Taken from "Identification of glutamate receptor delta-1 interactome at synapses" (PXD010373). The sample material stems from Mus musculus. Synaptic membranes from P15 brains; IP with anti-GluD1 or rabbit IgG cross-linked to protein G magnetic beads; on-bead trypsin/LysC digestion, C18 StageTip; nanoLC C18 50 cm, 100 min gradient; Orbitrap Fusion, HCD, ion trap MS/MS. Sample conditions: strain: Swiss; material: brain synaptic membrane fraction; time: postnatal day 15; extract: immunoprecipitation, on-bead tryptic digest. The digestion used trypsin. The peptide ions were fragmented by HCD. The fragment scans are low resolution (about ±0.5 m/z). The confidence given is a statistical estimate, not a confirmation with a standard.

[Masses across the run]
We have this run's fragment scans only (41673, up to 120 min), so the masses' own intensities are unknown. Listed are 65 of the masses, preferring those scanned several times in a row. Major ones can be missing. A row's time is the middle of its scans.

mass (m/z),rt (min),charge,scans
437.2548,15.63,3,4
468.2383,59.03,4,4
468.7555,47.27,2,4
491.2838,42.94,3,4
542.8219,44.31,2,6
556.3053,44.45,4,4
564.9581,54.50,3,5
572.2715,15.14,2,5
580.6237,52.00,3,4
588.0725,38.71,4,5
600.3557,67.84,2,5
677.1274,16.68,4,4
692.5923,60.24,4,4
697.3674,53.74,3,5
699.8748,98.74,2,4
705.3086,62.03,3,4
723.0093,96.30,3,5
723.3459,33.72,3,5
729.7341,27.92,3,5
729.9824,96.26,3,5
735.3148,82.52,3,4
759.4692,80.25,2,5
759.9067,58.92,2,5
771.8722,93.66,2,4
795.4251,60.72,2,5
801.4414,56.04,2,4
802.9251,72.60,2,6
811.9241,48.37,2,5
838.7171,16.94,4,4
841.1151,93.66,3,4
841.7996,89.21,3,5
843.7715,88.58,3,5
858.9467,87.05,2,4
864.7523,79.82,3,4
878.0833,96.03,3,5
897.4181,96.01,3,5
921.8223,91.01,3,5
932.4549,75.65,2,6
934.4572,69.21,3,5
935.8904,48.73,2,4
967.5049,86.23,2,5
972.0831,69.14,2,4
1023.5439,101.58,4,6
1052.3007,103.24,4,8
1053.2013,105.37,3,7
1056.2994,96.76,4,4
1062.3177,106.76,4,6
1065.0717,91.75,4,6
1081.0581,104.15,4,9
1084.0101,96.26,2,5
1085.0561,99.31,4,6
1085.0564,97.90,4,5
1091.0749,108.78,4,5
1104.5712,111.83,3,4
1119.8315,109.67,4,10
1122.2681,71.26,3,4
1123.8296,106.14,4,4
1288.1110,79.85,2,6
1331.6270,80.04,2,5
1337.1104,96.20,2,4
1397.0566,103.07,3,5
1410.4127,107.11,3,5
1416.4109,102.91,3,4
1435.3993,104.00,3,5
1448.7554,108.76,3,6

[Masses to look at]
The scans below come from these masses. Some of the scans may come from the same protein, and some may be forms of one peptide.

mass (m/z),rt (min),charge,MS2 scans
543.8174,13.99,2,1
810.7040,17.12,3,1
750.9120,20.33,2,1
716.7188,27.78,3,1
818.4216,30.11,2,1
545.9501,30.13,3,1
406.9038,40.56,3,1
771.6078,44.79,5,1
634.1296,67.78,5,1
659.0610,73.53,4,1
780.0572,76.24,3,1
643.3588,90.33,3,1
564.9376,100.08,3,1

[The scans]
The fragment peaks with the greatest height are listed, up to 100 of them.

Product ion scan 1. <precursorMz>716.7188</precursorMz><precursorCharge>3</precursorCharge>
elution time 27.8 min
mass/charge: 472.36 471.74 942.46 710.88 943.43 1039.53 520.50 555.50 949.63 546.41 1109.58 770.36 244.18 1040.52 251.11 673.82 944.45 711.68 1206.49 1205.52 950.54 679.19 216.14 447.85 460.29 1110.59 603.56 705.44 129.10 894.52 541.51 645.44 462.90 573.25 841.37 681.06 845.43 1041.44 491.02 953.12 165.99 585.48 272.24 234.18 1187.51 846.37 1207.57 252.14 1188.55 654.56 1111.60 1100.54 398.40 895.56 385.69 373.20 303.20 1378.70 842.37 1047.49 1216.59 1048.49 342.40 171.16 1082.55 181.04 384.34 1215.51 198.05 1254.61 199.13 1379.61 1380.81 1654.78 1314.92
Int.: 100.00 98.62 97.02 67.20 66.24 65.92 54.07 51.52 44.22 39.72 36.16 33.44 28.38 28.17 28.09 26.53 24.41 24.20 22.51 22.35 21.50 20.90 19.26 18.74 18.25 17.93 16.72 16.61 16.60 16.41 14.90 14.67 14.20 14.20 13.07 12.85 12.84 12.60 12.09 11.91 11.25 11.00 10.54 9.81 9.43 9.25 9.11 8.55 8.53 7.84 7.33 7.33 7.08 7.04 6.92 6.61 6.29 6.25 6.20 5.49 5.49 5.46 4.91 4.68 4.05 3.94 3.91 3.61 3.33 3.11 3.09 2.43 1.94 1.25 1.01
Peak labels: 244.18 y2, 472.36 y4, 770.36 y7, 385.69 y7(2+), 841.37 y8, 942.46 y9, 471.74 y9(2+), 1039.53 y10, 520.50 y10(2+), 1254.61 y12, 949.63 y18(2+), 679.19 y19(3+), 251.11 b2, 398.40 b7(2+), 894.52 b8, 447.85 b8(2+), 1109.58 b10, 555.50 b10(2+), 1206.49 b11, 654.56 b12(2+), 1378.70 b13, 460.29 b13(3+), 953.12 b18(2+), 129.10 y1-H2O, 546.41 b10-H2O(2+), 645.44 b12-H2O(2+), 681.06 b13-H2O(2+), 710.88 precursor-H2O(3+), 842.37 y8 iso1, 895.56 b8 iso1, 943.43 y9 iso1, 1040.52 y10 iso1, 1110.59 b10 iso1, 1207.57 b11 iso1, 1379.61 b13 iso1
Matches:
* IHSTRSLVSQPTAPNSEVPK, confident, 99%
Protein: FERM, ARHGEF and pleckstrin domain-containing protein 1 (Farp1, F8VPU2)

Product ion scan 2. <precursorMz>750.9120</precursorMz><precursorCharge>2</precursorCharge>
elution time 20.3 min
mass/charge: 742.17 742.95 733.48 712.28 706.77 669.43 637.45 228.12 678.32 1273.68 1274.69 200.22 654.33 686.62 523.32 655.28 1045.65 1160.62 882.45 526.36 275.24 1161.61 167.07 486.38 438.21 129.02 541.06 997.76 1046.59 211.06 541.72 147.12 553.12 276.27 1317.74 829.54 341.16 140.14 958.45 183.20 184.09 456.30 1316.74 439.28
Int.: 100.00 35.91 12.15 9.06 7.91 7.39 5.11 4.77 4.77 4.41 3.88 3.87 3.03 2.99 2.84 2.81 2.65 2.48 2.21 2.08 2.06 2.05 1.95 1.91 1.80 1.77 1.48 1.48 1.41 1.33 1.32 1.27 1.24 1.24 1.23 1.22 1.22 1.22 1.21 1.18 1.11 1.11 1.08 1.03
Peak labels: 147.12 y1, 275.24 y2, 526.36 y5, 882.45 y8, 1045.65 y9, 523.32 y9(2+), 1160.62 y10, 1273.68 y11, 228.12 b2, 211.06 b2-NH3, 438.21 b4-H2O, 200.22 a2, 742.17 precursor-H2O(2+), 1046.59 y9 iso1, 1161.61 y10 iso1, 1274.69 y11 iso1
Matches:
* QVLDYVKEGGHKK, confident, 99%
Protein: FERM, ARHGEF and pleckstrin domain-containing protein 1 (Farp1, F8VPU2)

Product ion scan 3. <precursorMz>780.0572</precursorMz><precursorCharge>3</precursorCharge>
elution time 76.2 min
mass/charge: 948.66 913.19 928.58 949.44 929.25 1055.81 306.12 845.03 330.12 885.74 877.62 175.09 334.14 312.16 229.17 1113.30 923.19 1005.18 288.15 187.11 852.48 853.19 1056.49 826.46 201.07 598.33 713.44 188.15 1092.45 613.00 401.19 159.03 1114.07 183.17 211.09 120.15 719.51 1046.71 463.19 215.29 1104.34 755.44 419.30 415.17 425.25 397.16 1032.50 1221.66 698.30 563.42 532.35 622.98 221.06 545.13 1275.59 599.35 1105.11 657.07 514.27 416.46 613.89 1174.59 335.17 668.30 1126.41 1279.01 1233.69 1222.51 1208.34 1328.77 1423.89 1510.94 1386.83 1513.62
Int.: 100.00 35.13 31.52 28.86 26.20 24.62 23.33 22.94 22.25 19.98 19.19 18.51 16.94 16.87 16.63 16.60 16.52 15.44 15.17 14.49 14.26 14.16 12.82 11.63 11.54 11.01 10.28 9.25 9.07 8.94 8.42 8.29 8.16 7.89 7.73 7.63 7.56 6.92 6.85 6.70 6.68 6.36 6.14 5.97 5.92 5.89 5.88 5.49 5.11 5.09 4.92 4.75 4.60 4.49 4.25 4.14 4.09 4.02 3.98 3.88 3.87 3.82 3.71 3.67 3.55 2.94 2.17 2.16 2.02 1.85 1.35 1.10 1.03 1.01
Peak labels: 719.51 y6, 1174.59 y10, 755.44 y13(2+), 877.62 y15(2+), 913.19 y16(2+), 948.66 y17(2+), 1005.18 y18(2+), 1055.81 y19(2+), 1113.30 y20(2+), 229.17 b2, 330.12 b3, 514.27 b5, 532.35 b10(2+), 211.09 b2-H2O, 312.16 b3-H2O, 425.25 b4-H2O, 201.07 a2, 120.15 immonium F
Matches:
* IDTIAADESFTQVDIGDRIMK, confident, 99%
Protein: Ephrin type-A receptor 4 (Epha4, Q03137)

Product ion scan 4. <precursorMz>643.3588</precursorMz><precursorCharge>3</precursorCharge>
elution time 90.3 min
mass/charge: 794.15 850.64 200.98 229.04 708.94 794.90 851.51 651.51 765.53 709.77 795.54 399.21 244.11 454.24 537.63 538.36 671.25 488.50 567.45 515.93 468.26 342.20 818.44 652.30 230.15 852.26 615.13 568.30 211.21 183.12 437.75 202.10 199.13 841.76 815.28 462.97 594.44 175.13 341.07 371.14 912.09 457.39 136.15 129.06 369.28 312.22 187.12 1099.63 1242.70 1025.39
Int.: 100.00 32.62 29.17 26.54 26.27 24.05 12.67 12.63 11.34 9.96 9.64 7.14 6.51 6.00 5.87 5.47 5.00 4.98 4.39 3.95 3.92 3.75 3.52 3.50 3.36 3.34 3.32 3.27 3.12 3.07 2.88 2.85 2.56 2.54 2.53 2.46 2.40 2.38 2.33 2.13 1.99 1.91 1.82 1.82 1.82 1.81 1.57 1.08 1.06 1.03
Peak labels: 175.13 y1, 437.75 y7(2+), 488.50 y8(2+), 594.44 y10(2+), 651.51 y11(2+), 708.94 y12(2+), 765.53 y13(2+), 794.15 y14(2+), 850.64 y15(2+), 229.04 b2, 342.20 b3, 399.21 b4, 211.21 b2-H2O, 468.26 b9-H2O(2+), 200.98 a2
Matches:
* DLIGIDNLVTPGREFIR, confident, 99%
Protein: FERM, ARHGEF and pleckstrin domain-containing protein 1 (Farp1, F8VPU2)

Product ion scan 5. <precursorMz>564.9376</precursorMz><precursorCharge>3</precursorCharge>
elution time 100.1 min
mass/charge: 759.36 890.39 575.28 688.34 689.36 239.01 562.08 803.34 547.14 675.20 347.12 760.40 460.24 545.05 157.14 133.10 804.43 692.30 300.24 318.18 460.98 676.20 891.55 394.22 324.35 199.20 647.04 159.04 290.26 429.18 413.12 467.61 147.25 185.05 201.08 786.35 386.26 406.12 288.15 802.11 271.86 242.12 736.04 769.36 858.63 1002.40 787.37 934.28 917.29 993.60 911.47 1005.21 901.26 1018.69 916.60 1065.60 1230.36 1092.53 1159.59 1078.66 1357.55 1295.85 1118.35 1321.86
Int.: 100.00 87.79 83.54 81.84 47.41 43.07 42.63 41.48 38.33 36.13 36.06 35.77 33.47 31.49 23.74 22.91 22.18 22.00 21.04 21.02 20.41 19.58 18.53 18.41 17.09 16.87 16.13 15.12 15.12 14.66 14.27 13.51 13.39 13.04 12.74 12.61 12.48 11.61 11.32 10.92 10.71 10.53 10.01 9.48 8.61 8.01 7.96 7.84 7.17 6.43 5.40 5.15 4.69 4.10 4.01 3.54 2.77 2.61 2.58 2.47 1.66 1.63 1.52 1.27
Peak labels: 147.25 y1, 347.12 y3, 460.24 y4, 575.28 y5, 288.15 y5(2+), 688.34 y6, 759.36 y7, 890.39 y8, 318.18 b2, 562.08 b4, 675.20 b5, 803.34 b6, 934.28 b7, 467.61 b7(2+), 1118.35 b9, 429.18 b3-H2O, 786.35 b6-NH3, 917.29 b7-NH3, 159.04 immonium W, 676.20 b5 iso1, 689.36 y6 iso1, 760.40 y7 iso1, 787.37 b6-NH3 iso1, 804.43 b6 iso1, 891.55 y8 iso1
Matches:
* WMEDIQMAIDLAEK, confident, 99%
Protein: FERM, ARHGEF and pleckstrin domain-containing protein 1 (Farp1, F8VPU2)

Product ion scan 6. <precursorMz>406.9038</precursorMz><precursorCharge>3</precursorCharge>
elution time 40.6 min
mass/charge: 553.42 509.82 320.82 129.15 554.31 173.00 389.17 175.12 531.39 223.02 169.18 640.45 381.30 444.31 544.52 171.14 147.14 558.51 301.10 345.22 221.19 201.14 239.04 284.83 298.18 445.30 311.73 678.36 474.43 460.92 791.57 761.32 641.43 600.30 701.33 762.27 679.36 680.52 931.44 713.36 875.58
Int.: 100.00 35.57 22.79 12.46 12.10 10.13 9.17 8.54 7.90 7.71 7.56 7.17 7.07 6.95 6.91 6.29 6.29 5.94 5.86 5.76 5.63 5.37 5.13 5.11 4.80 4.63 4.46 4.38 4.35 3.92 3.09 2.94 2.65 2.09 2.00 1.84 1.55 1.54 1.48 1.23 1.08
Peak labels: 175.12 y1, 345.22 y3, 531.39 y5, 678.36 y6, 791.57 y7, 509.82 y9(2+), 553.42 y10(2+), 201.14 b2, 173.00 a2 or y3(2+), 679.36 y6 iso1
Matches:
* LSARIFGEVAR, confident, 99%
Protein: Small ribosomal subunit protein mS33 (Mrps33, Q9D2R8)

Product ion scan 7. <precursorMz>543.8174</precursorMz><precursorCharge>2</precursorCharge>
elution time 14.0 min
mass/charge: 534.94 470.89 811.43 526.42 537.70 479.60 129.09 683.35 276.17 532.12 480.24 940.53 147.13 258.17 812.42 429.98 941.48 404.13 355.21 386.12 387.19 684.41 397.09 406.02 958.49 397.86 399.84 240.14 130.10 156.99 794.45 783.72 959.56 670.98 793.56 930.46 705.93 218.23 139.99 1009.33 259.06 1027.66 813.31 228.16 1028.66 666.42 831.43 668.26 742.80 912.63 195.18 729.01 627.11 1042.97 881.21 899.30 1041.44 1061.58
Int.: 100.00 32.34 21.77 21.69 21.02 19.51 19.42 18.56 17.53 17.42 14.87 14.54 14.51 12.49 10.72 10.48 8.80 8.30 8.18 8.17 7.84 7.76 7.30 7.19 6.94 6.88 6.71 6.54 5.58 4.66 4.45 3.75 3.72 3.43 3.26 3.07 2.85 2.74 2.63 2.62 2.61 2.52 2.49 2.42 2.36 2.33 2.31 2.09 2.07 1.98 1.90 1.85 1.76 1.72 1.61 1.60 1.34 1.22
Peak labels: 147.13 y1, 276.17 y2, 404.13 y3, 831.43 y7, 930.46 y8, 355.21 b3, 683.35 b6, 811.43 b7, 940.53 b8, 470.89 b8(2+), 386.12 y3-H2O, 666.42 b6-NH3, 793.56 b7-H2O, 794.45 b7-NH3, 228.16 a2, 129.09 a1 or y1-H2O, 534.94 precursor-H2O(2+), 684.41 b6 iso1, 812.42 b7 iso1, 941.48 b8 iso1
Matches:
* RVVAEKQEK, confident, 99%
Protein: Putative RNA-binding protein Luc7-like 2 (Luc7l2, Q7TNC4)

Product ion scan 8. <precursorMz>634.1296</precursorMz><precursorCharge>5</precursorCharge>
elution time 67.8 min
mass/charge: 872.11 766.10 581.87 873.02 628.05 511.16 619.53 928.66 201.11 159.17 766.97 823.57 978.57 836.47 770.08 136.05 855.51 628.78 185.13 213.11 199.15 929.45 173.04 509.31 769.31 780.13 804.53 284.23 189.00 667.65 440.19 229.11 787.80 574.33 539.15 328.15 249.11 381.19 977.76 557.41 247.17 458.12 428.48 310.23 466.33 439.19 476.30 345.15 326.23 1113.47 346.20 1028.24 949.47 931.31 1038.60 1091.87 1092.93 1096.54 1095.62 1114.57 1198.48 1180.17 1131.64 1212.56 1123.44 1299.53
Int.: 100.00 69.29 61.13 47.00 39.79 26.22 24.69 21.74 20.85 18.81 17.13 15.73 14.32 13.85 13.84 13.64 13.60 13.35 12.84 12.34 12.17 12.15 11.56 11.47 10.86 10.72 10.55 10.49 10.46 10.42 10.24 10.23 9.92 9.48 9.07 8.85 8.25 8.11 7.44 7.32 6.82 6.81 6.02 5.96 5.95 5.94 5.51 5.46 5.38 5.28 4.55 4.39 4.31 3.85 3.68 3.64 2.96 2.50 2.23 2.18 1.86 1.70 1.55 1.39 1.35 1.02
Peak labels: 345.15 y3, 173.04 y3(2+), 539.15 y9(2+), 766.10 y13(2+), 823.57 y14(2+), 872.11 y15(2+), 581.87 y15(3+), 928.66 y16(2+), 619.53 y16(3+), 189.00 b2, 476.30 b5, 1113.47 b10, 557.41 b10(2+), 1212.56 b11, 229.11 y2-NH3, 328.15 y3-NH3, 284.23 b3-H2O, 458.12 b5-H2O, 1095.62 b10-H2O, 159.17 immonium W, 1114.57 b10 iso1
Matches:
* TSLSSPPWQEVVLPDPVEETRHHAEVVK, probable, 90%
Protein: Large ribosomal subunit protein bL21m (Mrpl21, Q9D1N9)

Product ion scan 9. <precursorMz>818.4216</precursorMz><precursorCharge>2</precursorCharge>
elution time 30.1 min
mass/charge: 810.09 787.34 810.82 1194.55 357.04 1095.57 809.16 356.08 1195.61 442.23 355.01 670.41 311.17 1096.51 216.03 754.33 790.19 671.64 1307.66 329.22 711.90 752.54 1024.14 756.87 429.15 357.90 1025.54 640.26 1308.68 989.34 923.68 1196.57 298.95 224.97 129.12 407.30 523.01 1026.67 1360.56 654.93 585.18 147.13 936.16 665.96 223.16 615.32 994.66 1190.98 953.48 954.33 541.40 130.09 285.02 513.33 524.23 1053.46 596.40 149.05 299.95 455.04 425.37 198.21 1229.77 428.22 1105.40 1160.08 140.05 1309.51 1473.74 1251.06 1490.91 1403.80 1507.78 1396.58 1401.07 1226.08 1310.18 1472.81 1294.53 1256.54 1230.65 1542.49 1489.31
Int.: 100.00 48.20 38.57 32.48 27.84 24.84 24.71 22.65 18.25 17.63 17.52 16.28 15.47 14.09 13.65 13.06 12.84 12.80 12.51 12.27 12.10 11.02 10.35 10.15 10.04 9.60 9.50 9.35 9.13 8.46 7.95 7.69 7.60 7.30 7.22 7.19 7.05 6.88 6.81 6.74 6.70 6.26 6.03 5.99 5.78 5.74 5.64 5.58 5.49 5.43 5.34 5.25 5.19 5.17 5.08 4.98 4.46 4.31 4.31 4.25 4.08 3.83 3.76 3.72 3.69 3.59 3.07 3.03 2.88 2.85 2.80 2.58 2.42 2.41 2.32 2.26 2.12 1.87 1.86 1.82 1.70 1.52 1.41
Peak labels: 147.13 y1, 407.30 y3, 953.48 y8, 1095.57 y10, 1194.55 y11, 1307.66 y12, 1507.78 y14, 754.33 y14(2+), 216.03 b2, 329.22 b3, 442.23 b4, 541.40 b5, 1229.77 b12, 1360.56 b13, 129.12 y1-H2O, 311.17 b3-H2O, 752.54 b8-H2O, 513.33 a5, 809.16 precursor-H2O(2+), 1096.51 y10 iso1, 1195.61 y11 iso1, 1230.65 b12 iso1, 1308.68 y12 iso1
Matches:
* QSIIVAASSRSEMEK, confident, 99%
Protein: FERM, ARHGEF and pleckstrin domain-containing protein 1 (Farp1, F8VPU2)

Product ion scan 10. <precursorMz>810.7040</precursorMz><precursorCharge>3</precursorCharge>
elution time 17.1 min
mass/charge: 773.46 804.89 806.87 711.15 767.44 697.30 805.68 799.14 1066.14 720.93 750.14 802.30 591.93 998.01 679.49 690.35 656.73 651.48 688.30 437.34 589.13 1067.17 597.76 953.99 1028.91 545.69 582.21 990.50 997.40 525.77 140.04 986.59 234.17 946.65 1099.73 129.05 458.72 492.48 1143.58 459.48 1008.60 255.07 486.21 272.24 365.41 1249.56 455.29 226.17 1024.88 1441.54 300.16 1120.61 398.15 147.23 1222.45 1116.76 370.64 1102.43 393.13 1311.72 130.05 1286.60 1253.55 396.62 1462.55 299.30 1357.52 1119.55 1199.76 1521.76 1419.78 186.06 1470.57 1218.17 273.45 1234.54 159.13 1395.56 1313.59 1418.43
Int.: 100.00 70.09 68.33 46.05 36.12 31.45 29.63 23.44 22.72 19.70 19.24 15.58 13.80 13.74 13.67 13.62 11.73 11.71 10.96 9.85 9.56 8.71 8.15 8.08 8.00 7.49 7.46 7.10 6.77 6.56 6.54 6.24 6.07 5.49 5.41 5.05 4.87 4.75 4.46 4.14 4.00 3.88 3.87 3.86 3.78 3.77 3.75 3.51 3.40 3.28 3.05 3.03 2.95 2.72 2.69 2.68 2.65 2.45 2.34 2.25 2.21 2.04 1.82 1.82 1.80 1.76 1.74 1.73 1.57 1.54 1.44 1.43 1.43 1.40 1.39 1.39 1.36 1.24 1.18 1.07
Peak labels: 147.23 y1, 234.17 y2, 690.35 y7, 990.50 y10, 1119.55 y11, 1521.76 y15, 953.99 y19(2+), 997.40 y20(2+), 1066.14 y21(2+), 711.15 y21(3+), 300.16 b2, 437.34 b3, 455.29 b8(2+), 591.93 b11(2+), 1311.72 b12, 656.73 b12(2+), 720.93 b13(2+), 986.59 b19(2+), 272.24 a2, 804.89 precursor-H2O(3+)
Matches:
* WLHSGRGDDASEEGQN[Deamidated]GSSPKSK, probable, 95%
Protein: Alpha-adducin (Add1, Q9QYC0)

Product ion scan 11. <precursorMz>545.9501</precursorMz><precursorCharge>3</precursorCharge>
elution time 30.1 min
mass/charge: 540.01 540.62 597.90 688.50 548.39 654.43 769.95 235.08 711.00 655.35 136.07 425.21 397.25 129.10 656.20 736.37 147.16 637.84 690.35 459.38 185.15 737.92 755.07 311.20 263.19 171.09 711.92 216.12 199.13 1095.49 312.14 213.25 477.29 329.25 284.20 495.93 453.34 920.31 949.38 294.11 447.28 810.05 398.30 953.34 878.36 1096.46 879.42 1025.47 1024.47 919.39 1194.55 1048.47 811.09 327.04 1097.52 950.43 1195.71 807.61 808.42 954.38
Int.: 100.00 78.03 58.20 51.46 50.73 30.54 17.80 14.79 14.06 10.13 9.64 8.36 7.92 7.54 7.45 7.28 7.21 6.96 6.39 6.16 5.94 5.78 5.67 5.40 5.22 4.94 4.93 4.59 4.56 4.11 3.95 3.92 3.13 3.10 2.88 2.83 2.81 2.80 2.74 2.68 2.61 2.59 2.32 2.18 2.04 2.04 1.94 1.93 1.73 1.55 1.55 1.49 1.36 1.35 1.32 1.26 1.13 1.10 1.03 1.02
Same neutral mass as scan 9, at another charge and at about the same time. Shared peaks include scan 9's b2, b3, y1, y8, y10 and y11.
Peak labels: 147.16 y1, 953.34 y8, 477.29 y8(2+), 1024.47 y9, 1095.49 y10, 548.39 y10(2+), 1194.55 y11, 597.90 y11(2+), 654.43 y12(2+), 711.00 y13(2+), 216.12 b2, 329.25 b3, 129.10 y1-H2O, 199.13 b2-NH3, 311.20 b3-H2O, 736.37 b14-H2O(2+), 425.21 b4-NH3 or y7-NH3(2+), 540.01 precursor-H2O(3+), 954.38 y8 iso1, 1096.46 y10 iso1, 1195.71 y11 iso1
Matches:
* QSIIVAASSRSEMEK, confident, 99%
Protein: FERM, ARHGEF and pleckstrin domain-containing protein 1 (Farp1, F8VPU2)

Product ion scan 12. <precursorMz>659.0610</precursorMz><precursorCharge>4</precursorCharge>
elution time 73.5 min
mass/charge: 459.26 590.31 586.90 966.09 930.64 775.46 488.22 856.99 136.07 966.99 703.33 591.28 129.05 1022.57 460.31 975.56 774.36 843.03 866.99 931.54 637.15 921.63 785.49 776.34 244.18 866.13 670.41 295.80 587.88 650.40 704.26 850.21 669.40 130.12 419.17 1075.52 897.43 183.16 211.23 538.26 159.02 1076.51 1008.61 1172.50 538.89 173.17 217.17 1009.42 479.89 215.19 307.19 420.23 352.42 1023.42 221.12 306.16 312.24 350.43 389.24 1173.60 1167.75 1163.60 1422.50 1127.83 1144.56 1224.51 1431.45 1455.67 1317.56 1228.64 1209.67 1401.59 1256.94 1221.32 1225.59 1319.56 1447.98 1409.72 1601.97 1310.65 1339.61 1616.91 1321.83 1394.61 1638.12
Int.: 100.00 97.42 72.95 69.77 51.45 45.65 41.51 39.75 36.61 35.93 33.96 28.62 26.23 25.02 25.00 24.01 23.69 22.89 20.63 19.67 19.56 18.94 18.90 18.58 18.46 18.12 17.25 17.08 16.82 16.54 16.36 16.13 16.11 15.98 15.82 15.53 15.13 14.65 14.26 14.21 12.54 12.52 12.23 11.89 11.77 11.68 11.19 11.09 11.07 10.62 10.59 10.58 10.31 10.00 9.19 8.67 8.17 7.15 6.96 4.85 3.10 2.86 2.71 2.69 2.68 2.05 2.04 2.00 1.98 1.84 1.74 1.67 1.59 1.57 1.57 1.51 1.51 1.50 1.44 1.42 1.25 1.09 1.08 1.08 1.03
Peak labels: 459.26 y4, 590.31 y5, 295.80 y5(2+), 703.33 y6, 352.42 y6(2+), 774.36 y7, 650.40 y11(2+), 479.89 y12(3+), 637.15 b5, 775.46 b12(2+), 856.99 b13(2+), 930.64 b14(2+), 966.09 b15(2+), 1022.57 b16(2+), 1431.45 b11-NH3, 921.63 b14-H2O(2+) or y8, 136.07 immonium Y, 159.02 immonium W, 460.31 y4 iso1, 591.28 y5 iso1, 704.26 y6 iso1
Matches:
* KETYDWYPNHNTYFALMGNLR, confident, 99%
Protein: Small ribosomal subunit protein mS33 (Mrps33, Q9D2R8)

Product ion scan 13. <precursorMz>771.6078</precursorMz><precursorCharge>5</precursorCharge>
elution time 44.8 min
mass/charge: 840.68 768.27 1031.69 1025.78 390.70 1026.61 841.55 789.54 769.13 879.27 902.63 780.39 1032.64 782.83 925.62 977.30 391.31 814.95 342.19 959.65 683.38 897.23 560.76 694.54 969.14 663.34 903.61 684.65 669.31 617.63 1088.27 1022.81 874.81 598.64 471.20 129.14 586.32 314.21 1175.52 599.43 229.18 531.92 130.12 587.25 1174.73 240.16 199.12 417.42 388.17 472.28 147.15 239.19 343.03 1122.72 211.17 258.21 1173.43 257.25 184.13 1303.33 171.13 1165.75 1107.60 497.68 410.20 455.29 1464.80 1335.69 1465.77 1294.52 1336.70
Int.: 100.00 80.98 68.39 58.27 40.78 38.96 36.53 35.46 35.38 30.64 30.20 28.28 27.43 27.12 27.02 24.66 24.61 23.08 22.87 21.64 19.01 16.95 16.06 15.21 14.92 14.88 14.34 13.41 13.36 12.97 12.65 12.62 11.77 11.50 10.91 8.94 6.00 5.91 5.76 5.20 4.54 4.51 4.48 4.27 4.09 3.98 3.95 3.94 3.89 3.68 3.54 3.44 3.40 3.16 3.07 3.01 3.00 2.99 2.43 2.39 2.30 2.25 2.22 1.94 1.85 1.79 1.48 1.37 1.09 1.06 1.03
Peak labels: 147.15 y1, 388.17 y4, 586.32 y6, 683.38 y7, 780.39 y8, 390.70 y8(2+), 840.68 y16(2+), 897.23 y17(2+), 617.63 y18(3+), 969.14 y19(2+), 684.65 y20(3+), 1174.73 y23(2+), 229.18 b2, 342.19 b3, 471.20 b4, 789.54 b15(2+), 902.63 b17(2+), 959.65 b18(2+), 1031.69 b20(2+), 1088.27 b21(2+), 1303.33 b25(2+), 129.14 y1-H2O, 211.17 b2-H2O, 314.21 a3, 669.31 b19(3+) or b12(2+), 925.62 y18(2+) or b8, 1022.81 b20-H2O(2+) or b9, 1025.78 b29(3+) or y20(2+), 768.27 precursor-H2O(5+)
Matches:
* [Acetyl]-GEIEQKPTPASRLGAPENSGISTLERGQKPPPTPSGK, confident, 99%
Protein: FERM, ARHGEF and pleckstrin domain-containing protein 1 (Farp1, F8VPU2)

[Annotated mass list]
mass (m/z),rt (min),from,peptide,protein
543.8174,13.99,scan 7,RVVAEKQEK,Luc7l2
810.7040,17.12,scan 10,WLHSGRGDDASEEGQN[Deamidated]GSSPKSK,Add1
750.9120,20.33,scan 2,QVLDYVKEGGHKK,Farp1
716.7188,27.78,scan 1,IHSTRSLVSQPTAPNSEVPK,Farp1
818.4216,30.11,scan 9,QSIIVAASSRSEMEK,Farp1
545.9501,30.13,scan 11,QSIIVAASSRSEMEK,Farp1
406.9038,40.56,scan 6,LSARIFGEVAR,Mrps33
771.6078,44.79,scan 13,[Acetyl]-GEIEQKPTPASRLGAPENSGISTLERGQKPPPTPSGK,Farp1
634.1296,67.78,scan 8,TSLSSPPWQEVVLPDPVEETRHHAEVVK,Mrpl21
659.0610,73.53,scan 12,KETYDWYPNHNTYFALMGNLR,Mrps33
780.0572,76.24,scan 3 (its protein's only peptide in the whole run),IDTIAADESFTQVDIGDRIMK,Epha4 (rests on one peptide)
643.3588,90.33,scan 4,DLIGIDNLVTPGREFIR,Farp1
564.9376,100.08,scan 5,WMEDIQMAIDLAEK,Farp1

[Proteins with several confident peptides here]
- Scans 1, 2, 4, 5, 9, 11 and 13: 6 peptides of FERM, ARHGEF and pleckstrin domain-containing protein 1 (Farp1, F8VPU2). These scans cover residues 2-38, 346-358, 368-387, 749-765 and 835-863 of its 1048 residues.
- Scans 6 and 12: 2 peptides of Small ribosomal subunit protein mS33 (Mrps33, Q9D2R8). These scans cover residues 14-24 and 46-66 of its 106 residues.